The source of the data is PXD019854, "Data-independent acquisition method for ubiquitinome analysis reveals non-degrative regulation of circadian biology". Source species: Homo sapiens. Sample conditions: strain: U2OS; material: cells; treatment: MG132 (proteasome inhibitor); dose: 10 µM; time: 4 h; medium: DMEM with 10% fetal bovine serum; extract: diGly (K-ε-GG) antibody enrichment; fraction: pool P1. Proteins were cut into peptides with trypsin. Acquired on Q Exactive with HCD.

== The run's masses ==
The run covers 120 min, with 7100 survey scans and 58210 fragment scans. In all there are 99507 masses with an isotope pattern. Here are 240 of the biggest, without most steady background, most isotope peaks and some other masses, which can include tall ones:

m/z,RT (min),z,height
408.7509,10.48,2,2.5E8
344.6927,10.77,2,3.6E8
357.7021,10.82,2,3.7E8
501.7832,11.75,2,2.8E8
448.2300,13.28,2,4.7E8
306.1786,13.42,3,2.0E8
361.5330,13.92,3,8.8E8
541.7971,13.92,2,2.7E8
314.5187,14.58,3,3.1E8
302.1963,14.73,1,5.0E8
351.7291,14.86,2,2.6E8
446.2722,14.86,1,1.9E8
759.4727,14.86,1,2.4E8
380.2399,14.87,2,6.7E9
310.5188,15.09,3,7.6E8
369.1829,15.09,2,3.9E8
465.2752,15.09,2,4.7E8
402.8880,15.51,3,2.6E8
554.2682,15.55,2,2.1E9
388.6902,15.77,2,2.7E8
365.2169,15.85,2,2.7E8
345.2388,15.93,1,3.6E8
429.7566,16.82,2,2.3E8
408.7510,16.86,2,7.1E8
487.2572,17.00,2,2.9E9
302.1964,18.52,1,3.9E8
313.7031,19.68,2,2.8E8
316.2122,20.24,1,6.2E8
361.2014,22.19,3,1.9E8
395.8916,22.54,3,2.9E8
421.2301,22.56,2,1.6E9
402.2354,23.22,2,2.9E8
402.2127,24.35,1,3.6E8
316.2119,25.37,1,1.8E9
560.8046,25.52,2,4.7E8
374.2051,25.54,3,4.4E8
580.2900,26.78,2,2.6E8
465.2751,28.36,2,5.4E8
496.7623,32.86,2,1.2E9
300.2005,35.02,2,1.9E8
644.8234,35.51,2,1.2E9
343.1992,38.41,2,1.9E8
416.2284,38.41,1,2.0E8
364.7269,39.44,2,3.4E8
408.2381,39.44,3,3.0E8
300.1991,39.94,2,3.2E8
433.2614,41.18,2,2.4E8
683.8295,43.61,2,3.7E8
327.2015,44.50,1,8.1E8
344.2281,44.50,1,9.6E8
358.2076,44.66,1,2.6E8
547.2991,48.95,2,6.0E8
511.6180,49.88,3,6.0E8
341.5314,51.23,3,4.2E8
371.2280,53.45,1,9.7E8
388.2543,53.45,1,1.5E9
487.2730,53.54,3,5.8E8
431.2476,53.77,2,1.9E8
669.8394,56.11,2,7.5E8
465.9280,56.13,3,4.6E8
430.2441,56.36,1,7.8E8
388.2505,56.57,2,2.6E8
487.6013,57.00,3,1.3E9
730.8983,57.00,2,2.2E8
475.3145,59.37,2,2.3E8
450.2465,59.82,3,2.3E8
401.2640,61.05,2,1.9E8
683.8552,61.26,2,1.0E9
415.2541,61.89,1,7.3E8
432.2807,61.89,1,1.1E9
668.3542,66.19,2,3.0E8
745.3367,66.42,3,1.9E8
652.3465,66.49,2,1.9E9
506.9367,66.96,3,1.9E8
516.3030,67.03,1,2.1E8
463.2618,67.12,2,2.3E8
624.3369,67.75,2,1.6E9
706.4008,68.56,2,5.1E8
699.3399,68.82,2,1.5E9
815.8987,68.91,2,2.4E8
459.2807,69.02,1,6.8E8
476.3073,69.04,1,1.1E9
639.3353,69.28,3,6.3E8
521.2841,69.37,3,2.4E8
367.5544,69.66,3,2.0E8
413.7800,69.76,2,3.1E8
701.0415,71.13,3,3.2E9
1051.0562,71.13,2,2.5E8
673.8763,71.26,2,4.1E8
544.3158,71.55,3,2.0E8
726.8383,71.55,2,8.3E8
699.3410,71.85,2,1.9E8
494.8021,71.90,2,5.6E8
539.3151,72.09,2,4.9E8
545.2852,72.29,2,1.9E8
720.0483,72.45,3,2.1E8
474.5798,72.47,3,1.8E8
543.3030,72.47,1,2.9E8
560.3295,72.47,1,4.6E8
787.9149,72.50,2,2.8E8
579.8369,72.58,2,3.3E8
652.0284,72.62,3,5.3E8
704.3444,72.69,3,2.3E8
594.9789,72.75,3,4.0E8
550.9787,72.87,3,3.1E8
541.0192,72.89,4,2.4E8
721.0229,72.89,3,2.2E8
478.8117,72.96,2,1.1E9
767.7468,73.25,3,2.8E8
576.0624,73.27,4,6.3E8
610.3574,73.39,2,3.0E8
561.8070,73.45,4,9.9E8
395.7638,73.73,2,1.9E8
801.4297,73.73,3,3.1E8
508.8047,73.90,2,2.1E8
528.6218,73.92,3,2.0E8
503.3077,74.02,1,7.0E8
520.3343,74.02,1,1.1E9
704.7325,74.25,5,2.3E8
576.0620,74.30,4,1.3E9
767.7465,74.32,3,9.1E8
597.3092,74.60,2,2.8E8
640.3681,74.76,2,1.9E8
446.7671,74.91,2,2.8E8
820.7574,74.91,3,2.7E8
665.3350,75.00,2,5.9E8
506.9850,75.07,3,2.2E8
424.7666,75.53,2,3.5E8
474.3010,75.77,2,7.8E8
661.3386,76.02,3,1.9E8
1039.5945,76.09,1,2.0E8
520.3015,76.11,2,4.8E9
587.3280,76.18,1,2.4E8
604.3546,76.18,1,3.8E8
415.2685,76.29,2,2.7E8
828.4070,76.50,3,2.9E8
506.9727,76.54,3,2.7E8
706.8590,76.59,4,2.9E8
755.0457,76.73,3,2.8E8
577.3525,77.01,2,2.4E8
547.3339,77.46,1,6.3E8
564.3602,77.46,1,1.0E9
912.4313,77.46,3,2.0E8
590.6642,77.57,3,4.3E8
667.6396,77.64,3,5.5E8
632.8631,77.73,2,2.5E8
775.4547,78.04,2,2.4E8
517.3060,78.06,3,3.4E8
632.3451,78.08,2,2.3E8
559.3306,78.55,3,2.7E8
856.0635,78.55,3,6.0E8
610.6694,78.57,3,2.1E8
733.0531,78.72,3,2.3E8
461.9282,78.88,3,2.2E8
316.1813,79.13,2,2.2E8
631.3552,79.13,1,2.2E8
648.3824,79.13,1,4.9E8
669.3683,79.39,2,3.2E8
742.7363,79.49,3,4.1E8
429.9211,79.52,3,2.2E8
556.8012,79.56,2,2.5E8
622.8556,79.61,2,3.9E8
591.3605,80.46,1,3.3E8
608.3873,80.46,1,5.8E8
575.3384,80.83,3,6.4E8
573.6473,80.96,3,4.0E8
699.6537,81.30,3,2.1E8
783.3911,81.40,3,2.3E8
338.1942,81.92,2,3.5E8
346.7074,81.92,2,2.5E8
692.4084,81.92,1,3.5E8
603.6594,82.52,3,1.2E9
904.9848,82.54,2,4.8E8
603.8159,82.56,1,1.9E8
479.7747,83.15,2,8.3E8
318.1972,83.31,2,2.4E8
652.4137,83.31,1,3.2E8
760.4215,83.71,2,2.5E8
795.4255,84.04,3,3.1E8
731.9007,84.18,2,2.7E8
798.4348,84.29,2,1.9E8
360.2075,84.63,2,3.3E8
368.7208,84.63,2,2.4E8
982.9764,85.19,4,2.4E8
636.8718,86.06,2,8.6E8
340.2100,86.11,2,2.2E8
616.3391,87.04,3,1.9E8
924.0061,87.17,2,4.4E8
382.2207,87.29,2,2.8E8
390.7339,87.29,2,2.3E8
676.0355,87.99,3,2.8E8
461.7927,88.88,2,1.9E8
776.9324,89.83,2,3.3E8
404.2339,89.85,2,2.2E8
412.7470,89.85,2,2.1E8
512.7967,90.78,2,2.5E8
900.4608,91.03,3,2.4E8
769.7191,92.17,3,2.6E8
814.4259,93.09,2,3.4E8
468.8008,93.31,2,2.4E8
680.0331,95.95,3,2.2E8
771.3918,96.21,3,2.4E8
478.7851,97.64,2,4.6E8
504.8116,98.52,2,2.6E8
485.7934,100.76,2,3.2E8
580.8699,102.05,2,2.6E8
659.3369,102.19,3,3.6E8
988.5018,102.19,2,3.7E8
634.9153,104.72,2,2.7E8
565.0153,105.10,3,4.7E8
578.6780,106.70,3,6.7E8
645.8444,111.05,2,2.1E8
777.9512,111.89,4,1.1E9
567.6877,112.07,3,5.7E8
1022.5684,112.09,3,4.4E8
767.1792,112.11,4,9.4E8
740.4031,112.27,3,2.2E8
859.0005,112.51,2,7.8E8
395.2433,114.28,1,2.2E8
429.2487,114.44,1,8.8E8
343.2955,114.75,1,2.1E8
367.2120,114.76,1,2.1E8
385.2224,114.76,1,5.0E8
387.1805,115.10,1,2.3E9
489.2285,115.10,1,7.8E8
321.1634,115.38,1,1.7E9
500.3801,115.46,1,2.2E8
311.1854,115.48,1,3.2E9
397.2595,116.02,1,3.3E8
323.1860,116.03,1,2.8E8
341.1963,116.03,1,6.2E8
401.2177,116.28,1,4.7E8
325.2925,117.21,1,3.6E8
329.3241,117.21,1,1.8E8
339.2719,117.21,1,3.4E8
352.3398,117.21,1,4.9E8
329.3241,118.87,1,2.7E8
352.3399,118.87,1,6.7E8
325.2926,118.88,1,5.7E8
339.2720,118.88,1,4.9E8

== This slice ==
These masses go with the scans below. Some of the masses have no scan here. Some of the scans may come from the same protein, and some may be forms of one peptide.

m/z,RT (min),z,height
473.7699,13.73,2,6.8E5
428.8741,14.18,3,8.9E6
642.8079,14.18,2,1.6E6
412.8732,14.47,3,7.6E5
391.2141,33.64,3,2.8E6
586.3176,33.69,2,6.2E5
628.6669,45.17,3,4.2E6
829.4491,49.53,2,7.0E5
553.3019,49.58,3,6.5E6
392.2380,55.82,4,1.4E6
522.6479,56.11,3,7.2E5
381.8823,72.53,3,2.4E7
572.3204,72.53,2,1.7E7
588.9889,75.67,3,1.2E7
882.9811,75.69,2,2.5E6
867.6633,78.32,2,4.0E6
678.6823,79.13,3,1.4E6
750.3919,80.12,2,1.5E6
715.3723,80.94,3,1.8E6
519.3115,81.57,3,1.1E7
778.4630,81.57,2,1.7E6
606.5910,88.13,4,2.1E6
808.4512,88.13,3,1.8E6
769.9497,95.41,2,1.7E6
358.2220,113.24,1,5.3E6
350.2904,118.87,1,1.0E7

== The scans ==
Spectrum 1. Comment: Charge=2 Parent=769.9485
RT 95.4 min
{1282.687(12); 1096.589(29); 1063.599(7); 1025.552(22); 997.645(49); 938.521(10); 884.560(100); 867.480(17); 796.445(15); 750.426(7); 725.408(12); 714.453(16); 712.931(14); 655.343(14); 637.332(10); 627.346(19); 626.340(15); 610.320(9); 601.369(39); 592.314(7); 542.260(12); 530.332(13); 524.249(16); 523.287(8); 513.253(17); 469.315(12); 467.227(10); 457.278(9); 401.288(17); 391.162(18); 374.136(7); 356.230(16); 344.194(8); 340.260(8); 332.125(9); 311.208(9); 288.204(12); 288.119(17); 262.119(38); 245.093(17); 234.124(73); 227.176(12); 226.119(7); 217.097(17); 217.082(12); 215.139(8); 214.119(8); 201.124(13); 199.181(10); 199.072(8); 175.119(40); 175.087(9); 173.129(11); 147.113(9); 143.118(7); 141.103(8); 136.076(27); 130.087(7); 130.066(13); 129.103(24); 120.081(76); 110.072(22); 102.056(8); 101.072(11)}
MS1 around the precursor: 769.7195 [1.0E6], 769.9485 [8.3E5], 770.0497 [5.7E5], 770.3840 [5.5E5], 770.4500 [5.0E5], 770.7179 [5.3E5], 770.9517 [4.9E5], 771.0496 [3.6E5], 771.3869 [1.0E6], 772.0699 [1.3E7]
Peak identities: [(101.072, "imm(Q)"), (102.056, "imm(E)"), (175.119, "y1"), (199.072, "b2"), (288.204, "y2"), (401.288, "y3"), (457.278, "int TK(gg)L"), (469.315, "int K(gg)LL"), (524.249, "b4-H2O"), (530.332, "y4"), (542.260, "b4"), (601.369, "y5"), (627.346, "a5"), (637.332, "b5-H2O"), (655.343, "b5"), (714.453, "y6"), (884.560, "y8"), (997.645, "y9")]
Interpretation: (pyro)-QSTK(gg)LLGLAELLR, confident
Protein: NBAS subunit of NRZ tethering complex (NBAS, A2RRP1)
Probable second peptide in the scan: NFESLSEAFSVASAAAVLSHNR/3 at m/z 769.72, with b2 262.119, b3 391.162, y4 513.253, y5 626.340, y6 725.408, y7 796.445, y8 867.480, y9 938.521, y10 1025.552, y11 1096.589, y13 1282.687

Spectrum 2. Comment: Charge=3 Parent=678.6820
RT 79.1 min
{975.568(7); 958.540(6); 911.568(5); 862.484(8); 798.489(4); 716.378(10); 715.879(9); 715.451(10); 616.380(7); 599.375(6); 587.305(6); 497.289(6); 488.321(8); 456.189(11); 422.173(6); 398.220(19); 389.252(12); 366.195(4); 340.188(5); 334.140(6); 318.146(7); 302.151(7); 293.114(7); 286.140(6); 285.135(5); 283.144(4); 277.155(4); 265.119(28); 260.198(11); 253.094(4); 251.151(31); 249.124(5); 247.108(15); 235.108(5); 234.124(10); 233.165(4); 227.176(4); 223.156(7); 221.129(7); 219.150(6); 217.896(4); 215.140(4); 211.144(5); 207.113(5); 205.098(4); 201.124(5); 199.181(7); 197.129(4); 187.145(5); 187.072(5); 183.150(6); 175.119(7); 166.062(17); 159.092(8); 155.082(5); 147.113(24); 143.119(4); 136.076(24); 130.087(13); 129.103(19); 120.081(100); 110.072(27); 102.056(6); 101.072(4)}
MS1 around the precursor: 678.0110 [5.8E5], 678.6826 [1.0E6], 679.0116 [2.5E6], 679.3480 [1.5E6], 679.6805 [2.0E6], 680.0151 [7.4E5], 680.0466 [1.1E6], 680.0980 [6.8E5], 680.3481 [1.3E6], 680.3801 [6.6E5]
Peak identities: -
Interpretation: none found

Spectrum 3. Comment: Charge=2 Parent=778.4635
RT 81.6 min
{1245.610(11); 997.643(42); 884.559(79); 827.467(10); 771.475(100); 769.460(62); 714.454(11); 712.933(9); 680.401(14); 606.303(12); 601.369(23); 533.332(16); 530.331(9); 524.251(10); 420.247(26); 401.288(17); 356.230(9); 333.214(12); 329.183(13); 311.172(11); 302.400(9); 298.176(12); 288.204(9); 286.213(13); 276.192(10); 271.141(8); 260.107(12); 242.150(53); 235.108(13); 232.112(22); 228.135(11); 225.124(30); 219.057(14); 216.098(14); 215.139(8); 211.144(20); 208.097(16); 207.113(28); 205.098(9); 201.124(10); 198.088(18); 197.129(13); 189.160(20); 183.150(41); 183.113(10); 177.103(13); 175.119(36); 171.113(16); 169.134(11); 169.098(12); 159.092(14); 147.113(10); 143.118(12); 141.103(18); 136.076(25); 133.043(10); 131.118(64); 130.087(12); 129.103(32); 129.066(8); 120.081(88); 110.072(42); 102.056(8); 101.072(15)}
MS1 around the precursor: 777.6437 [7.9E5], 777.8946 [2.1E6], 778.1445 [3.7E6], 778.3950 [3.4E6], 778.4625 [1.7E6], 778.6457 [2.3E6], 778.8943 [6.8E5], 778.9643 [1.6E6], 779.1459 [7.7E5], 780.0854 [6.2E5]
Relative to scan 1, the neutral mass is about 17.03 Da heavier. The peaks in common include that scan's y1, y2, y3, y4, y5, y6, y8 and y9. Shifted by that mass: scan 1's b2 to 216.098.
Peak identities: [(101.072, "a1"), (102.056, "imm(E)"), (175.119, "y1"), (198.088, "b2-H2O"), (216.098, "b2"), (242.150, "int GLA"), (288.204, "y2"), (401.288, "y3"), (530.331, "y4"), (601.369, "y5"), (714.454, "y6"), (769.460, "p-H2O++"), (771.475, "y7"), (884.559, "y8"), (997.643, "y9")]
Interpretation: QSTK(gg)LLGLAELLR, confident
Protein: NBAS subunit of NRZ tethering complex (NBAS, A2RRP1)

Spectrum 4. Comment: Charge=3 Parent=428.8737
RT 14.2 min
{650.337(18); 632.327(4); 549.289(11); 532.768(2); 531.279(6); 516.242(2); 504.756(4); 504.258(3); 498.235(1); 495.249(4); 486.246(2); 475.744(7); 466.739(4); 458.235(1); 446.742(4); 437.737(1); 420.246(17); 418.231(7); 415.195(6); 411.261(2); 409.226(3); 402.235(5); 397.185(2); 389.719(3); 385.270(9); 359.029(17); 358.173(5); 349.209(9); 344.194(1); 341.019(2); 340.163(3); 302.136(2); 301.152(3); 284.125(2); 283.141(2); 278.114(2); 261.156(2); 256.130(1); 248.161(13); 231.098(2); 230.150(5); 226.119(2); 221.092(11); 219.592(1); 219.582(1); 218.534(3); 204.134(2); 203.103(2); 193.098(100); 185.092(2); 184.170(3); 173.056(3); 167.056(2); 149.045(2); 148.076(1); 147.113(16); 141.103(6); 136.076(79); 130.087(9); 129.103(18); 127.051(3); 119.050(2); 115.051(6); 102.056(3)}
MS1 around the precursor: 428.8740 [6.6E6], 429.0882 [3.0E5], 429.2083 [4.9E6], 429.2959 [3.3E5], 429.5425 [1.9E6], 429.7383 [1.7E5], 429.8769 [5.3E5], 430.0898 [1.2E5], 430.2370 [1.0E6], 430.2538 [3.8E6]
Peak identities: [(102.056, "imm(E)"), (129.103, "y1-H2O"), (130.087, "y1-NH3"), (136.076, "imm(Y)"), (147.113, "y1"), (173.056, "int GD"), (185.092, "int TT-H2O"), (193.098, "a2"), (203.103, "int TT"), (221.092, "b2"), (230.150, "y2-H2O"), (231.098, "int TE"), (248.161, "y2"), (278.114, "b3"), (284.125, "int TEA-H2O"), (302.136, "int TEA"), (344.194, "int K(gg)T"), (349.209, "y3"), (358.173, "int DK(gg)"), (402.235, "y4-H2O"), (415.195, "int GDK(gg)"), (420.246, "y4"), (437.737, "y7-H2O++"), (446.742, "y7++"), (495.249, "y8-H2O++"), (504.258, "y8++"), (504.756, "y8++ isotope"), (516.242, "int GDK(gg)T"), (531.279, "y5-H2O"), (532.768, "y9++"), (549.289, "y5"), (632.327, "y6-H2O"), (650.337, "y6")]
Interpretation: GYGDK(gg)TEATTK, confident
Protein: NBAS subunit of NRZ tethering complex (NBAS, A2RRP1)

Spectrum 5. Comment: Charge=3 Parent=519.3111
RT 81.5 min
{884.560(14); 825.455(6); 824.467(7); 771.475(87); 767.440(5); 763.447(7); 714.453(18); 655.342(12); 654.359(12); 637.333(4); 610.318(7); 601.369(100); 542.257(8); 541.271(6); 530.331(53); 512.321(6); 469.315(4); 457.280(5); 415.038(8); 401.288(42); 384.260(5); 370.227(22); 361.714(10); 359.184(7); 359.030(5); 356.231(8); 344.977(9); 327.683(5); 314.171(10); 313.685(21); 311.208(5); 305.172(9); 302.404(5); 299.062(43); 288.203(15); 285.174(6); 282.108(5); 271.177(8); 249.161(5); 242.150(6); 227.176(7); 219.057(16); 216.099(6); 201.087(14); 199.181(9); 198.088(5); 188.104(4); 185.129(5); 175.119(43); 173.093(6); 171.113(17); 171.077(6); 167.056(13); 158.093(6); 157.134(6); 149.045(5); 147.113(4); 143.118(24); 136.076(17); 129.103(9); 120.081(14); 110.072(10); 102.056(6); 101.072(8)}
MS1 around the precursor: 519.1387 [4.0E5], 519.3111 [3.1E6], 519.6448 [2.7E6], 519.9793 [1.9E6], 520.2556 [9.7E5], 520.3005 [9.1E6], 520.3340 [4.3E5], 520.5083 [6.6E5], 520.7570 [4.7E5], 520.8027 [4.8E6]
The same neutral mass as scan 3, at another charge and at about the same time. Shared peaks include scan 3's y1, y2, y3, y4, y5, y6, y7 and y8.
Peak identities: [(101.072, "a1"), (102.056, "imm(E)"), (143.118, "int LG-CO"), (157.134, "int LA-CO"), (158.093, "y1-NH3"), (171.113, "int LG"), (173.093, "int AE-CO"), (175.119, "y1"), (185.129, "int LA"), (188.104, "a2"), (198.088, "b2-H2O"), (199.181, "int LL-CO"), (201.087, "int AE"), (216.099, "b2"), (227.176, "int LL"), (242.150, "int GLA"), (271.177, "y2-NH3"), (288.203, "y2"), (314.171, "int LAE"), (327.683, "b5-H2O++"), (356.231, "int K(gg)L"), (384.260, "y3-NH3"), (401.288, "y3"), (457.280, "int TK(gg)L"), (469.315, "int K(gg)LL"), (512.321, "y4-H2O"), (530.331, "y4"), (541.271, "b4-H2O"), (542.257, "b4-NH3"), (601.369, "y5"), (654.359, "b5-H2O"), (655.342, "b5-NH3"), (714.453, "y6"), (767.440, "b6-H2O"), (771.475, "y7"), (824.467, "b7-H2O"), (825.455, "b7-NH3"), (884.560, "y8")]
Interpretation: QSTK(gg)LLGLAELLR, confident
Protein: NBAS subunit of NRZ tethering complex (NBAS, A2RRP1)

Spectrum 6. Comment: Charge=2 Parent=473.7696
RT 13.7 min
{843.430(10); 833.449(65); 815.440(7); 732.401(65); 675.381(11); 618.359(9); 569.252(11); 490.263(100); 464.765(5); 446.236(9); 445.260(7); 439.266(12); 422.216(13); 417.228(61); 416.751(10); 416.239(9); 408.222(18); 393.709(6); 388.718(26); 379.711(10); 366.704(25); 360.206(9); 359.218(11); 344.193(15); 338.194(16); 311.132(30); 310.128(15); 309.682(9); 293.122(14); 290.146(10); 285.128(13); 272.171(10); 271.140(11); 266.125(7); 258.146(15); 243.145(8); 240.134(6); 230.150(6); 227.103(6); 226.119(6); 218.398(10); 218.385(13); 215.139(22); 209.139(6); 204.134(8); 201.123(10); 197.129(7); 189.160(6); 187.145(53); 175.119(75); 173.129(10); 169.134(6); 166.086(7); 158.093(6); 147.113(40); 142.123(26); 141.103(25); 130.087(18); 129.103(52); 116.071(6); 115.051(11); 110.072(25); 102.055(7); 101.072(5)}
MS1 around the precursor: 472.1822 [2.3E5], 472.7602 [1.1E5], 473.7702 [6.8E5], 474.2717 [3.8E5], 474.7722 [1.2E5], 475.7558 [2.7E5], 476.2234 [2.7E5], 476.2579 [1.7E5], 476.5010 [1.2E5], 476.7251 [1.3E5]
Peak identities: [(158.093, "y1-NH3"), (173.129, "int TV-CO"), (175.119, "y1"), (187.145, "a2"), (197.129, "b2-H2O"), (201.123, "int TV"), (215.139, "b2"), (290.146, "y2"), (344.193, "int TK(gg)"), (366.704, "y5++"), (408.222, "y6-H2O++"), (417.228, "y6++"), (439.266, "b3-H2O"), (464.765, "p-H2O++"), (490.263, "y4"), (732.401, "y5"), (815.440, "y6-H2O"), (833.449, "y6")]
Interpretation: ITK(gg)TVDR, fairly confident
Protein: Protein moonraker (KIAA0753, Q2KHM9)

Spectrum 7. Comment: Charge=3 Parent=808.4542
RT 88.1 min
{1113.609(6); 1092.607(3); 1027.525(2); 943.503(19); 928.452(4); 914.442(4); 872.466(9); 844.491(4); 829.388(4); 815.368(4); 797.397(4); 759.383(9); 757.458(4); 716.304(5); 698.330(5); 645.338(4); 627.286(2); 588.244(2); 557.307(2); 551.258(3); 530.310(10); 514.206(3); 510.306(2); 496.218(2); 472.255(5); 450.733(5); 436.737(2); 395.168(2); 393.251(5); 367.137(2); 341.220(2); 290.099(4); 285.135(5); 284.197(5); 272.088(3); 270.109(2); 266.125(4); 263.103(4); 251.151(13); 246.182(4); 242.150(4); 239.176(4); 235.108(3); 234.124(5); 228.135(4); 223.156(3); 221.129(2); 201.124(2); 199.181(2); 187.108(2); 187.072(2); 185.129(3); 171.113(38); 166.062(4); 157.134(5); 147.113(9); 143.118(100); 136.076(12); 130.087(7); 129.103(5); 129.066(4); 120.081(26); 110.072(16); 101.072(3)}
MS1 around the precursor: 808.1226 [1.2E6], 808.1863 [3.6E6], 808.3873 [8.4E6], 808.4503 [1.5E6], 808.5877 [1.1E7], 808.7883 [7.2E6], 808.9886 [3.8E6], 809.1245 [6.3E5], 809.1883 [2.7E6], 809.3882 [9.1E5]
Peak identities: [(110.072, "imm(H)"), (120.081, "imm(F)"), (223.156, "a2"), (251.151, "b2"), (757.458, "y6"), (844.491, "y7"), (1092.607, "y9")]
Interpretation: LHPGDLITVVDAVTFSPKAVTK(gg) at M+1, tentative / LHPGDLITVVDAVTFSPK(gg)AVTK at M+1, doubtful
Too few site-determining ions to place the modification firmly.
Protein: NBAS subunit of NRZ tethering complex (NBAS, A2RRP1), if the peptide is right

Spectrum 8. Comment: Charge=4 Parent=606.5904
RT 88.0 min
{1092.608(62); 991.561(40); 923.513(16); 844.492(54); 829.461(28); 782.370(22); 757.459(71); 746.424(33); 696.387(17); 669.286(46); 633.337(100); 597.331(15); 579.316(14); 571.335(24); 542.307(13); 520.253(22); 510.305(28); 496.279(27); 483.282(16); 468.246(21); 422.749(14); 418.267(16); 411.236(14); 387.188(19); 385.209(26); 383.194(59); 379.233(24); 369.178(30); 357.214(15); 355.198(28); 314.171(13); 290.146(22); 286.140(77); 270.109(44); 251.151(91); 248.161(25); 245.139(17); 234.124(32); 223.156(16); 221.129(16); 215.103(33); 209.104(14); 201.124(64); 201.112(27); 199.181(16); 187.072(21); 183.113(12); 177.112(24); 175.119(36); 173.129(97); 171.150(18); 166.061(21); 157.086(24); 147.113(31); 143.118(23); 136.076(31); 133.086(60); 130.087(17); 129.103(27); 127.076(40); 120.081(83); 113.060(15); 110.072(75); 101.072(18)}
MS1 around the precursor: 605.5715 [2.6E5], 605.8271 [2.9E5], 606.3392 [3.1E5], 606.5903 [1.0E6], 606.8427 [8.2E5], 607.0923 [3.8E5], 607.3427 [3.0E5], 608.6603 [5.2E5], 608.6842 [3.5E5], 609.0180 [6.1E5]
Peak identities: [(110.072, "imm(H)"), (120.081, "imm(F)"), (129.103, "y1-H2O"), (130.087, "y1-NH3"), (147.113, "y1"), (187.072, "int DA"), (201.124, "y4-NH3++"), (215.103, "int VD"), (223.156, "a2"), (248.161, "y2"), (251.151, "b2"), (270.109, "int PGD"), (286.140, "int GDL"), (314.171, "int VVD"), (379.233, "y6++"), (383.194, "int PGDL"), (385.209, "int VVDA"), (387.188, "int DAVT"), (411.236, "int PK(gg)A"), (418.267, "y4"), (422.749, "y7++"), (496.279, "y8++"), (510.305, "int PK(gg)AV"), (520.253, "b5"), (633.337, "b6"), (746.424, "b7"), (757.459, "y6"), (829.461, "b8-H2O"), (844.492, "y7"), (991.561, "y8"), (1092.608, "y9")]
Interpretation: LHPGDLITVVDAVTFSPK(gg)AVTK at M+1, confident
Protein: NBAS subunit of NRZ tethering complex (NBAS, A2RRP1)

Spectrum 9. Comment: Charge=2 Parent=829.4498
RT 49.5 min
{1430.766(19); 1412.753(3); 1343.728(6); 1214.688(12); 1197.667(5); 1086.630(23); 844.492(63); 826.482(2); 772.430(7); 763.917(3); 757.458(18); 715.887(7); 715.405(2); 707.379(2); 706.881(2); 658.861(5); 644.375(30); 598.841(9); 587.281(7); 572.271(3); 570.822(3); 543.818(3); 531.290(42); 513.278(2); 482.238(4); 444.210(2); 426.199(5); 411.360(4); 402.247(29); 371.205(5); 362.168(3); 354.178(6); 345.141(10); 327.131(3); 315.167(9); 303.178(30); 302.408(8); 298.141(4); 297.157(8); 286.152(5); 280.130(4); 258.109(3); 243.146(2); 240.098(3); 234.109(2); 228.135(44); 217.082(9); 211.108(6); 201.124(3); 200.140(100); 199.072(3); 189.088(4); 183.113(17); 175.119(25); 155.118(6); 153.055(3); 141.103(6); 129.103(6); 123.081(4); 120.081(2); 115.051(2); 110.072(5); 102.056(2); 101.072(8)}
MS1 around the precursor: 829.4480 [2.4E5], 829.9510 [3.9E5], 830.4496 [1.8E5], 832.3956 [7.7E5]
Peak identities: [(101.072, "imm(Q)"), (102.056, "imm(E)"), (175.119, "y1"), (183.113, "int IS-H2O"), (189.088, "int SE-CO"), (199.072, "int SE-H2O"), (200.140, "a2"), (201.124, "int IS"), (211.108, "b2-NH3"), (217.082, "int SE"), (228.135, "b2"), (240.098, "int EQ-H2O"), (258.109, "int EQ"), (286.152, "y2-NH3"), (297.157, "b3-H2O"), (298.141, "b3-NH3"), (303.178, "y2"), (315.167, "b3"), (327.131, "int SEQ-H2O"), (345.141, "int SEQ"), (371.205, "int QK(gg)"), (402.247, "y3"), (426.199, "b4-H2O"), (444.210, "b4"), (513.278, "y4-H2O"), (531.290, "y4"), (543.818, "y8++"), (572.271, "b5"), (587.281, "int SEQK(gg)"), (598.841, "y9-H2O++"), (644.375, "y5"), (706.881, "y11-H2O++"), (707.379, "y11-H2O++ isotope"), (715.887, "y11++"), (757.458, "y6"), (763.917, "y12-NH3++"), (772.430, "y12++"), (826.482, "y7-H2O"), (844.492, "y7"), (1086.630, "y8"), (1197.667, "y9-NH3"), (1214.688, "y9"), (1343.728, "y10"), (1412.753, "y11-H2O"), (1430.766, "y11")]
Interpretation: NISEQK(gg)SLLEVQR, confident
Protein: Protein moonraker (KIAA0753, Q2KHM9)

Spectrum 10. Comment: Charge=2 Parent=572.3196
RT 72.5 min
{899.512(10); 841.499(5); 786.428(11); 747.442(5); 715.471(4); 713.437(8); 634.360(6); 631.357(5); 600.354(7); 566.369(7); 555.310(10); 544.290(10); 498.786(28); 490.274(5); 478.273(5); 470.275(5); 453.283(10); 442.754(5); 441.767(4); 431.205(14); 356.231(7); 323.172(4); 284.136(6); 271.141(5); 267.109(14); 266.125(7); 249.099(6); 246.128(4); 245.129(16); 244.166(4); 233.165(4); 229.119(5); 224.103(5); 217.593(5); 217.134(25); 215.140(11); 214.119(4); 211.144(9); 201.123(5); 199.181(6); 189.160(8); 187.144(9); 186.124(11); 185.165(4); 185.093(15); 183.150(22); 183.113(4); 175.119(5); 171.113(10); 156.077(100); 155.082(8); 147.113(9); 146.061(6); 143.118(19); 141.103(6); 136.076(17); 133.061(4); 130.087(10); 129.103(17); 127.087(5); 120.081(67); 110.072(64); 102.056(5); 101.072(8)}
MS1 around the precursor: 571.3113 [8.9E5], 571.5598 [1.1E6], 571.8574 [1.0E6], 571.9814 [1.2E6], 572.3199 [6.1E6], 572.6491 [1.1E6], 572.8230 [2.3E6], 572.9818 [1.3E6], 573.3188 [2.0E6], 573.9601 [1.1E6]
Peak identities: [(101.072, "imm(Q)"), (110.072, "imm(H)"), (120.081, "imm(F)"), (156.077, "y1"), (183.150, "int PL-CO"), (211.144, "int PL"), (217.134, "a2"), (245.129, "b2"), (266.125, "y2-H2O"), (267.109, "y2-NH3"), (284.136, "y2"), (356.231, "int LK(gg)"), (431.205, "y3"), (453.283, "int PLK(gg)"), (490.274, "y7-NH3++"), (498.786, "y7++"), (544.290, "y4"), (566.369, "int PLK(gg)I"), (600.354, "b4"), (631.357, "int K(gg)IFQ"), (713.437, "b5"), (786.428, "y5"), (841.499, "int PLK(gg)IFQ"), (899.512, "y6")]
Interpretation: FPLK(gg)IFQH, confident
Protein: NBAS subunit of NRZ tethering complex (NBAS, A2RRP1)

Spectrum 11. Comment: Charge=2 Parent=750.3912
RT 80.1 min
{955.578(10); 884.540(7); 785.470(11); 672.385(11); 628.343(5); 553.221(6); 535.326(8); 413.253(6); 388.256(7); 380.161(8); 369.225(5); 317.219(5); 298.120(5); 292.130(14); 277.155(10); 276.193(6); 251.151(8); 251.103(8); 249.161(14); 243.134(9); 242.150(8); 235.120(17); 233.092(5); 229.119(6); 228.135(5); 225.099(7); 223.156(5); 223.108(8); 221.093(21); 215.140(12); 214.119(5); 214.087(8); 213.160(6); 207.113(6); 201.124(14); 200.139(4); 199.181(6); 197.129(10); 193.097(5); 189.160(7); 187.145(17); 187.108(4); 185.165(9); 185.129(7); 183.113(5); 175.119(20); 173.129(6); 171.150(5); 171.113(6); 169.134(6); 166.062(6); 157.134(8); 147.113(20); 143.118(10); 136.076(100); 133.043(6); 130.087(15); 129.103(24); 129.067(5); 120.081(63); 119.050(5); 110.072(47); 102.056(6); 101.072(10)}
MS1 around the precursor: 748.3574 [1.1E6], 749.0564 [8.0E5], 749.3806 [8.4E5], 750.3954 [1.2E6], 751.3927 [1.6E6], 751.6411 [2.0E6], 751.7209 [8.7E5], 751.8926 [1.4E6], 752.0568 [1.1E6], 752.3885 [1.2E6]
Peak identities: [(101.072, "int AG-CO"), (110.072, "imm(H)"), (120.081, "imm(F)"), (129.067, "int AG"), (129.103, "y1-H2O"), (130.087, "y1-NH3"), (136.076, "imm(Y)"), (143.118, "int AV-CO"), (147.113, "y1"), (171.113, "int AV"), (185.165, "int VI-CO"), (213.160, "int VI"), (223.108, "a2"), (223.156, "int IH-CO"), (233.092, "b2-H2O"), (242.150, "int AGL"), (251.103, "b2"), (251.151, "int IH"), (317.219, "y3"), (380.161, "b3-H2O"), (388.256, "y4"), (535.326, "y5"), (672.385, "y6"), (785.470, "y7"), (884.540, "y8"), (955.578, "y9")]
Interpretation: YSFM(ox)AVIHFAGLK, confident
Protein: UDP-glucose 4-epimerase (GALE, Q14376)

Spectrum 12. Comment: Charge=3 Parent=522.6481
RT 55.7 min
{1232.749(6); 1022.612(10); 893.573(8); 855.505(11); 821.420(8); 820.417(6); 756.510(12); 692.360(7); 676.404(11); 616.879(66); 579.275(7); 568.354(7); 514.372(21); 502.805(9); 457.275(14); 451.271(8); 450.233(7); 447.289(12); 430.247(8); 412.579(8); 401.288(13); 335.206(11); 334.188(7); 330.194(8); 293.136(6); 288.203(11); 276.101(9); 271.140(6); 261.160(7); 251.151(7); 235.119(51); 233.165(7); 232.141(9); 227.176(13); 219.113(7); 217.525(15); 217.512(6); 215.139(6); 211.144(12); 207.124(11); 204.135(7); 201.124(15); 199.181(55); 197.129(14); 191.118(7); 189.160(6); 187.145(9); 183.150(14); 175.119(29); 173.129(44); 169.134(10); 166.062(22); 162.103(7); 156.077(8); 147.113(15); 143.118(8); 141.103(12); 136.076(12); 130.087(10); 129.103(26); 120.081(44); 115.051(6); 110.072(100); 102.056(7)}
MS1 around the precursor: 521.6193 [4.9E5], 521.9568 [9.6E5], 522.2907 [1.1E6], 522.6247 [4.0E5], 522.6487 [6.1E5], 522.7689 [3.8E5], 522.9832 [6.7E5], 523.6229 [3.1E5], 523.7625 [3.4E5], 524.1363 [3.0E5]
Peak identities: [(102.056, "imm(E)"), (110.072, "imm(H)"), (169.134, "a2"), (175.119, "y1"), (197.129, "b2"), (288.203, "y2"), (334.188, "b3"), (401.288, "y3"), (447.289, "y6++"), (457.275, "y10+++"), (502.805, "y7-H2O++"), (514.372, "y4"), (568.354, "y8++"), (616.879, "y9++"), (676.404, "y10-H2O++"), (756.510, "y5"), (893.573, "y6"), (1022.612, "y7"), (1232.749, "y9")]
Interpretation: VPHPLEHK(gg)IIIR, confident
Protein: DNA-directed RNA polymerase II subunit RPB11-b2 (POLR2J3, Q9H1A7) (or a close relative)

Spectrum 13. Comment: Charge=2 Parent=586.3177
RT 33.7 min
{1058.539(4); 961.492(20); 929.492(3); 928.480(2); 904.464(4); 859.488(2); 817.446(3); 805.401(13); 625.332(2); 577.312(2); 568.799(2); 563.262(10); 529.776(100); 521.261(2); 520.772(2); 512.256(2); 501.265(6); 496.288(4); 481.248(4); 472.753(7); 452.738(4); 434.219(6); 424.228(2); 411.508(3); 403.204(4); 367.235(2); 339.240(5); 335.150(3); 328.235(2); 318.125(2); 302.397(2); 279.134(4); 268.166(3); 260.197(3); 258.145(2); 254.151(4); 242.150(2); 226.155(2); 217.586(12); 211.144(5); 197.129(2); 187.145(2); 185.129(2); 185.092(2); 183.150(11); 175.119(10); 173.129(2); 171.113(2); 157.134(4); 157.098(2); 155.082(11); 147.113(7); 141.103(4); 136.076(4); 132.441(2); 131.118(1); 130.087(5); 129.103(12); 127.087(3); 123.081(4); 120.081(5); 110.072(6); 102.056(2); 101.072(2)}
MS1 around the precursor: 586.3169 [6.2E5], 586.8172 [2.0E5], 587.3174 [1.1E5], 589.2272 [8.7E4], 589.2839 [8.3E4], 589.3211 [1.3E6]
Peak identities: [(102.056, "imm(E)"), (127.087, "int PG-CO"), (129.103, "int GV-CO"), (155.082, "int PG"), (157.098, "int GV"), (175.119, "y1"), (183.150, "a2"), (211.144, "b2"), (254.151, "int PGV"), (268.166, "b3"), (318.125, "y2-NH3"), (335.150, "y2"), (339.240, "a4"), (367.235, "b4"), (403.204, "y5++"), (434.219, "y3"), (452.738, "y6++"), (481.248, "y7++"), (496.288, "int PGVK(gg)"), (520.772, "y8-H2O++"), (521.261, "y8-NH3++"), (529.776, "y8++"), (563.262, "y4"), (577.312, "p-H2O++"), (625.332, "int PGVK(gg)E"), (805.401, "y5"), (904.464, "y6"), (961.492, "y7"), (1058.539, "y8")]
Interpretation: LPGVK(gg)EVC(cam)R, confident
Protein: Coiled-coil domain-containing protein 50 (CCDC50, Q8IVM0)

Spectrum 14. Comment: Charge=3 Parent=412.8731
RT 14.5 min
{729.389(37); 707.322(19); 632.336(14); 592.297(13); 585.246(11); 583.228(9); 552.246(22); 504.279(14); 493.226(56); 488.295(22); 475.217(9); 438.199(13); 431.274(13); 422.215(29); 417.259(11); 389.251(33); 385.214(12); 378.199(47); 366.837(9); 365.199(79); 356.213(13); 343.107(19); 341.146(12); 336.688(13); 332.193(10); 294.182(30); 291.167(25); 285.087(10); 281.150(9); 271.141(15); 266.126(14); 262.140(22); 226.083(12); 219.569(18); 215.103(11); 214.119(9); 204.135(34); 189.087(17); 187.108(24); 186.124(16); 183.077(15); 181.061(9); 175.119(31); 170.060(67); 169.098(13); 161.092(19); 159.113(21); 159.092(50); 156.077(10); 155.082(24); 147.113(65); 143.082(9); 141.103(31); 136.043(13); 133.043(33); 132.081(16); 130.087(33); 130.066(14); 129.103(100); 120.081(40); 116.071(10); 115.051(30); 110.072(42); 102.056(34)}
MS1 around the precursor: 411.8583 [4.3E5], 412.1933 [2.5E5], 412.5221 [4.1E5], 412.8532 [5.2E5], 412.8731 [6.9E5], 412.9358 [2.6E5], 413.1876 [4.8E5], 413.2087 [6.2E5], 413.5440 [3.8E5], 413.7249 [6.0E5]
Peak identities: [(129.103, "y1-H2O"), (130.087, "y1-NH3"), (147.113, "y1"), (161.092, "a2"), (186.124, "y2-H2O"), (187.108, "y2-NH3"), (189.087, "b2"), (204.135, "y2"), (291.167, "y3"), (378.199, "y4"), (475.217, "y5-H2O"), (493.226, "y5"), (592.297, "y6"), (707.322, "y7")]
Interpretation: TSK(gg)VDVDSSGK, confident
Protein: RWD domain-containing protein 3 (RWDD3, Q9Y3V2)

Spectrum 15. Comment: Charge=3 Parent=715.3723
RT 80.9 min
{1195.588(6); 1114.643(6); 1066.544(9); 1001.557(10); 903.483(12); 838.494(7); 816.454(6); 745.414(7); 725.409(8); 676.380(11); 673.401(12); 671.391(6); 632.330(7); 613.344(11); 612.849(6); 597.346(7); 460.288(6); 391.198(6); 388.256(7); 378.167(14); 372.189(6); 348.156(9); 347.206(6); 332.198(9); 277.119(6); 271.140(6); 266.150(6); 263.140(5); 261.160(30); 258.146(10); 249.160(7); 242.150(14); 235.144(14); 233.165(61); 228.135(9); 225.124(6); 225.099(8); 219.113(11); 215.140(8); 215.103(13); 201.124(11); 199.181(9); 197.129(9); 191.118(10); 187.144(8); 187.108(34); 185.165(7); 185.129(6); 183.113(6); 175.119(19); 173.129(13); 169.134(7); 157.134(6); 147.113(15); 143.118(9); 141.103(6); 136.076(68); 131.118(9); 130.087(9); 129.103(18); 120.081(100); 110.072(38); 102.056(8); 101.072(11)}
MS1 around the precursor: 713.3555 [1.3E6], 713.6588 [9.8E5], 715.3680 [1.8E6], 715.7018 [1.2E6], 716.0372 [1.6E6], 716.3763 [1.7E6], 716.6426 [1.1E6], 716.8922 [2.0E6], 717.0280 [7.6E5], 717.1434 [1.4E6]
Peak identities: [(101.072, "imm(Q)"), (102.056, "imm(E)"), (120.081, "imm(F)"), (129.103, "y1-H2O"), (130.087, "y1-NH3"), (136.076, "imm(Y)"), (147.113, "y1"), (157.134, "int LA-CO"), (185.129, "int LA"), (191.118, "int AF-CO"), (219.113, "int AF"), (233.165, "a2"), (242.150, "int LQ"), (258.146, "y2-NH3"), (261.160, "b2"), (277.119, "int FE"), (332.198, "b3"), (348.156, "int AFE"), (372.189, "int K(gg)E"), (388.256, "y3"), (632.330, "y5"), (745.414, "y6"), (816.454, "y7"), (903.483, "y8"), (1066.544, "y9"), (1195.588, "y10")]
Interpretation: FLAFEVK(gg)EYSALDELQK, confident
Protein: RWD domain-containing protein 3 (RWDD3, Q9Y3V2)

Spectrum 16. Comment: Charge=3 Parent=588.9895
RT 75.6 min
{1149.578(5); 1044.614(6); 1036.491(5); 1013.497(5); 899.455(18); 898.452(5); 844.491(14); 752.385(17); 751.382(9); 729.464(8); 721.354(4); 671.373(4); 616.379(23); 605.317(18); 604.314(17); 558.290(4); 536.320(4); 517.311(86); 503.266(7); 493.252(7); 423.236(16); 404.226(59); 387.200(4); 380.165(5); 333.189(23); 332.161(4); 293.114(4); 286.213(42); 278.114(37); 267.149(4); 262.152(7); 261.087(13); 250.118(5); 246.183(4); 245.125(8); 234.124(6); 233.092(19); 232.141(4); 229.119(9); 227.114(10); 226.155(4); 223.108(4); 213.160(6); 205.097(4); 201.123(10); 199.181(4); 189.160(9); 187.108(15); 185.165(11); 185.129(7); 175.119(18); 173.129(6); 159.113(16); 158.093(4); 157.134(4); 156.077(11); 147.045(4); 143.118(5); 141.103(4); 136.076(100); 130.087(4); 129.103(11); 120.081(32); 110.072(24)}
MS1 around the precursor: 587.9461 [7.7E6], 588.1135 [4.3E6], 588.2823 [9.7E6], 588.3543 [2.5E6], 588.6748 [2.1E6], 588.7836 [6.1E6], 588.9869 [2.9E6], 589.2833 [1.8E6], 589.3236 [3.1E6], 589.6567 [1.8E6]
Peak identities: [(136.076, "imm(Y)"), (157.134, "int LA-CO"), (158.093, "y1-NH3"), (159.113, "a2"), (173.129, "int SI-CO"), (175.119, "y1"), (185.129, "int LA"), (185.165, "int LV-CO"), (187.108, "b2"), (201.123, "int SI"), (213.160, "int LV"), (229.119, "int ID"), (245.125, "y2-NH3"), (262.152, "y2"), (293.114, "int YE"), (332.161, "b3-H2O"), (333.189, "y3"), (387.200, "y4-NH3"), (404.226, "y4"), (517.311, "y5"), (558.290, "int K(gg)SID"), (616.379, "y6"), (721.354, "b5"), (729.464, "y7"), (844.491, "y8"), (1036.491, "b8"), (1044.614, "y10"), (1149.578, "b9")]
Interpretation: VSYEK(gg)SIDLVLAASR, confident
Protein: NBAS subunit of NRZ tethering complex (NBAS, A2RRP1)

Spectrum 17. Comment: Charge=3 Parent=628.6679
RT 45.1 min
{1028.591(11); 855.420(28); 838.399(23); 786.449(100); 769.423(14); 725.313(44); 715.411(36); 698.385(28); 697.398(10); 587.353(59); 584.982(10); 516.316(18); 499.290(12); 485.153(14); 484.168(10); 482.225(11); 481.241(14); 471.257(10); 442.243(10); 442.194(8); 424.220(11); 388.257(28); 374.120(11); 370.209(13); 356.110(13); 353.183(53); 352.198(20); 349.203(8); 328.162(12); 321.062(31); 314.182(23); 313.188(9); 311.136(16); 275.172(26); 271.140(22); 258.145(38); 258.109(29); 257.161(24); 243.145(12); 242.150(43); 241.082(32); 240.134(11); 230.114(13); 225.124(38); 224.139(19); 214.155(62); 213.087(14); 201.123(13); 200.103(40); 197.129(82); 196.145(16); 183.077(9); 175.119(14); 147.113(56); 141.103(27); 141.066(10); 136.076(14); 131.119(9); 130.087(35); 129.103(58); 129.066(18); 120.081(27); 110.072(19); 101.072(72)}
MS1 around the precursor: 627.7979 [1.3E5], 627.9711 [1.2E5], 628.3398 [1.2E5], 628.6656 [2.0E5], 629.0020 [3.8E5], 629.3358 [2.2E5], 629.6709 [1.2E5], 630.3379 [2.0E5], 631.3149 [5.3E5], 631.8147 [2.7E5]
Peak identities: [(101.072, "a1"), (129.103, "y1-H2O"), (130.087, "y1-NH3"), (147.113, "y1"), (200.103, "int AQ"), (214.155, "a2"), (224.139, "b2-H2O"), (225.124, "b2-NH3"), (230.114, "int QE-CO"), (242.150, "b2"), (257.161, "y2-H2O"), (258.109, "int QE"), (258.145, "y2-NH3"), (271.140, "int AQA"), (275.172, "y2"), (313.188, "int AQL"), (314.182, "int K(gg)A"), (328.162, "int QAQ"), (352.198, "b3-H2O"), (353.183, "b3-NH3"), (356.110, "int EED-H2O"), (370.209, "b3"), (374.120, "int EED"), (388.257, "y3"), (442.243, "int K(gg)AQ"), (471.257, "int DLK(gg)"), (481.241, "b4-H2O"), (482.225, "b4-NH3"), (499.290, "y4-NH3"), (516.316, "y4"), (587.353, "y5"), (698.385, "y6-NH3"), (715.411, "y6"), (725.313, "b6-H2O"), (769.423, "y7-NH3"), (786.449, "y7"), (838.399, "b7-H2O"), (1028.591, "y8")]
Interpretation: QLQEEDLK(gg)AQAQLQK, confident
Protein: Coiled-coil domain-containing protein 50 (CCDC50, Q8IVM0)

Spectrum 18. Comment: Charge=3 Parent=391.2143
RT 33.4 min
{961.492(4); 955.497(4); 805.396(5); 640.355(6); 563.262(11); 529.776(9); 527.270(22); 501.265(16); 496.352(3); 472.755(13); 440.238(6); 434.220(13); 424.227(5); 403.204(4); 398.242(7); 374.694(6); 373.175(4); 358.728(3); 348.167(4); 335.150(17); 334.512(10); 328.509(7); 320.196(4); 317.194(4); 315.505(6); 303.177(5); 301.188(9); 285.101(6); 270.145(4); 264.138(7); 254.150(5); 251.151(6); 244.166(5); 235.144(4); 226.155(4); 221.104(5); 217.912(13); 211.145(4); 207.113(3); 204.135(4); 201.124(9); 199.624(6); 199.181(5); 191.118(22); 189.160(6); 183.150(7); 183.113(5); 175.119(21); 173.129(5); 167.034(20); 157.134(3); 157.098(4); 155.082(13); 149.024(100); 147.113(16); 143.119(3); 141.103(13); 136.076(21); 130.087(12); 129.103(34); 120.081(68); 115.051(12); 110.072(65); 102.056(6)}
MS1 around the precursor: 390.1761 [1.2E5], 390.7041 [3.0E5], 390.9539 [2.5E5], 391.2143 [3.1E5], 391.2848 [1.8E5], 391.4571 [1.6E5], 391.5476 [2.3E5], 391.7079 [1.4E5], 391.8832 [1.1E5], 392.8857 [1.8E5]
Same neutral mass as scan 13, in a different charge state and at about the same time. Recurring here: that scan's y1, y2, y3, y4, y5, y5++, y7 and y8++.
Peak identities: [(102.056, "imm(E)"), (175.119, "y1"), (183.150, "a2"), (211.145, "b2"), (335.150, "y2"), (403.204, "y5++"), (434.220, "y3"), (529.776, "y8++"), (563.262, "y4"), (805.396, "y5"), (961.492, "y7")]
Interpretation: LPGVK(gg)EVC(cam)R, fairly confident
Protein: Coiled-coil domain-containing protein 50 (CCDC50, Q8IVM0)

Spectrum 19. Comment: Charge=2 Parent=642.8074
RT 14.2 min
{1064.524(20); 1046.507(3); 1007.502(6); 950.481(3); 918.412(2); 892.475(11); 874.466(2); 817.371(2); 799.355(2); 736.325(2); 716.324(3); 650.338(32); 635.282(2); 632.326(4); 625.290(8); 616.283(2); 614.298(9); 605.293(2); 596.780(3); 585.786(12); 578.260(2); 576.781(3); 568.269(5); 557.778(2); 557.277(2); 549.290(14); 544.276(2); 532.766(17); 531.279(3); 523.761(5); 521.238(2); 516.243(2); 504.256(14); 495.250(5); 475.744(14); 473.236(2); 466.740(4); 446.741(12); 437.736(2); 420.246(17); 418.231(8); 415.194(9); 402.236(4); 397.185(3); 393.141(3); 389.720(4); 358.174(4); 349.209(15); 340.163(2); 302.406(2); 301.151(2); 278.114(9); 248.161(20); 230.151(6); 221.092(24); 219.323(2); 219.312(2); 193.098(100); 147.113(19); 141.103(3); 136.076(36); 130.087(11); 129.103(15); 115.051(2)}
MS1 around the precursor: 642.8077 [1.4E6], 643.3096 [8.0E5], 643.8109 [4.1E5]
The same neutral mass as scan 4, in a different charge state and at about the same time. Shared peaks include that scan's y2, y3, y4, y5, y6, y7++, y8++ and y9++.
Peak identities: [(129.103, "y1-H2O"), (130.087, "y1-NH3"), (136.076, "imm(Y)"), (147.113, "y1"), (193.098, "a2"), (221.092, "b2"), (230.151, "y2-H2O"), (248.161, "y2"), (278.114, "b3"), (349.209, "y3"), (358.174, "int DK(gg)"), (393.141, "b4"), (402.236, "y4-H2O"), (415.194, "int GDK(gg)"), (420.246, "y4"), (437.736, "y7-H2O++"), (446.741, "y7++"), (473.236, "int K(gg)TE"), (495.250, "y8-H2O++"), (504.256, "y8++"), (516.243, "int GDK(gg)T"), (523.761, "y9-H2O++"), (531.279, "y5-H2O"), (532.766, "y9++"), (544.276, "int K(gg)TEA"), (549.290, "y5"), (578.260, "int YGDK(gg)"), (605.293, "y10-H2O++"), (614.298, "y10++"), (632.326, "y6-H2O"), (635.282, "b5"), (650.338, "y6"), (736.325, "b6"), (874.466, "y7-H2O"), (892.475, "y7"), (1007.502, "y8"), (1046.507, "y9-H2O"), (1064.524, "y9")]
Interpretation: GYGDK(gg)TEATTK, confident
Protein: NBAS subunit of NRZ tethering complex (NBAS, A2RRP1)

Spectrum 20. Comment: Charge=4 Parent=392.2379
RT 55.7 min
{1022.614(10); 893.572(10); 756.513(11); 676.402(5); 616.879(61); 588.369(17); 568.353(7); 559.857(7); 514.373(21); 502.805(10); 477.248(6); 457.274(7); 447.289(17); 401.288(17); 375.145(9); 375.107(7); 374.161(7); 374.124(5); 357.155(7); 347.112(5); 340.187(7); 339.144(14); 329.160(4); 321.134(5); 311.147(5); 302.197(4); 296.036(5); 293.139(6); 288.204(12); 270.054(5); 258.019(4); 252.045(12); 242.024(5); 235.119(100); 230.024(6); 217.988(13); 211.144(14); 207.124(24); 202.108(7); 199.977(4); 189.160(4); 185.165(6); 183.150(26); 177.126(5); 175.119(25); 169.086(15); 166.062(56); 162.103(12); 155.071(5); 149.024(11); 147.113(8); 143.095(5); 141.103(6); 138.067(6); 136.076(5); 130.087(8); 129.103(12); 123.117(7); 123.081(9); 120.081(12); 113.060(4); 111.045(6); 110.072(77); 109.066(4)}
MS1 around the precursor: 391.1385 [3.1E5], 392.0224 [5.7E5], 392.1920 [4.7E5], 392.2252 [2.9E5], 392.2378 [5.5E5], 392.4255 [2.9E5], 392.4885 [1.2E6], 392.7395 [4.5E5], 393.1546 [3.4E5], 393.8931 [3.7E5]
Same neutral mass as scan 12, at another charge and at about the same time. The peaks in common include scan 12's y4, y5, y6, y6++, y7, y8++, y9++ and y10+++.
Peak identities: [(110.072, "imm(H)"), (175.119, "y1"), (288.204, "y2"), (340.187, "int PLE"), (401.288, "y3"), (447.289, "y6++"), (457.274, "y10+++"), (477.248, "int HPLE"), (502.805, "y7-H2O++"), (514.373, "y4"), (568.353, "y8++"), (616.879, "y9++"), (676.402, "y10-H2O++"), (756.513, "y5"), (893.572, "y6"), (1022.614, "y7")]
Interpretation: VPHPLEHK(gg)IIIR, confident
Protein: DNA-directed RNA polymerase II subunit RPB11-b2 (POLR2J3, Q9H1A7) (or a close relative)

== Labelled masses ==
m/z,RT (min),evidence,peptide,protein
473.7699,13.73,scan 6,ITK(gg)TVDR,KIAA0753
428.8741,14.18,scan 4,GYGDK(gg)TEATTK,NBAS
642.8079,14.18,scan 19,GYGDK(gg)TEATTK,NBAS
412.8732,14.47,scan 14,TSK(gg)VDVDSSGK,RWDD3
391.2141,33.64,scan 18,LPGVK(gg)EVC(cam)R,CCDC50
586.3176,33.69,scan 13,LPGVK(gg)EVC(cam)R,CCDC50
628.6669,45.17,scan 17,QLQEEDLK(gg)AQAQLQK,CCDC50
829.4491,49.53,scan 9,NISEQK(gg)SLLEVQR,KIAA0753
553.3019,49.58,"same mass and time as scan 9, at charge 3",NISEQK(gg)SLLEVQR,KIAA0753
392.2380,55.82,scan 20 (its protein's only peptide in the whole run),VPHPLEHK(gg)IIIR,POLR2J3 (or a close relative) (rests on one peptide)
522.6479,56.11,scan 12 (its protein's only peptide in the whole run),VPHPLEHK(gg)IIIR,POLR2J3 (or a close relative) (rests on one peptide)
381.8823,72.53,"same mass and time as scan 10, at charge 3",FPLK(gg)IFQH,NBAS
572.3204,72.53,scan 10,FPLK(gg)IFQH,NBAS
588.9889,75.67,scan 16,VSYEK(gg)SIDLVLAASR,NBAS
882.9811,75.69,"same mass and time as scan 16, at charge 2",VSYEK(gg)SIDLVLAASR,NBAS
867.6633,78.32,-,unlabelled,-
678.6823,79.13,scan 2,unlabelled,-
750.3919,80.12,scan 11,YSFM(ox)AVIHFAGLK,GALE
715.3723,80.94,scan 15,FLAFEVK(gg)EYSALDELQK,RWDD3
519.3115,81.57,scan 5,QSTK(gg)LLGLAELLR,NBAS
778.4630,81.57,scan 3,QSTK(gg)LLGLAELLR,NBAS
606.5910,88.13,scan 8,LHPGDLITVVDAVTFSPK(gg)AVTK at M+1,NBAS
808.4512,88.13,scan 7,LHPGDLITVVDAVTFSPKAVTK(gg) at M+1 (only a guess),"NBAS, if the peptide is right"
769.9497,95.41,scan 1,(pyro)-QSTK(gg)LLGLAELLR,NBAS
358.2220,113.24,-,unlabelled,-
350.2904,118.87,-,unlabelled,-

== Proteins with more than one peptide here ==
- Scans 1, 3, 4, 5, 8, 10, 16 and 19: 5 peptides of NBAS subunit of NRZ tethering complex (NBAS, A2RRP1). These scans cover residues 968-975, 1022-1032, 1165-1179, 1258-1270 and 1887-1908 of its 2371 residues. Scan 7 may belong here too.
- Scans 6 and 9: 2 peptides of Protein moonraker (KIAA0753, Q2KHM9). These scans cover residues 209-221 and 832-838 of its 967 residues.
- Scans 13, 17 and 18: 2 peptides of Coiled-coil domain-containing protein 50 (CCDC50, Q8IVM0). These scans cover residues 11-19 and 61-75 of its 306 residues.
- Scans 14 and 15: 2 peptides of RWD domain-containing protein 3 (RWDD3, Q9Y3V2). These scans cover residues 199-209 and 231-247 of its 267 residues.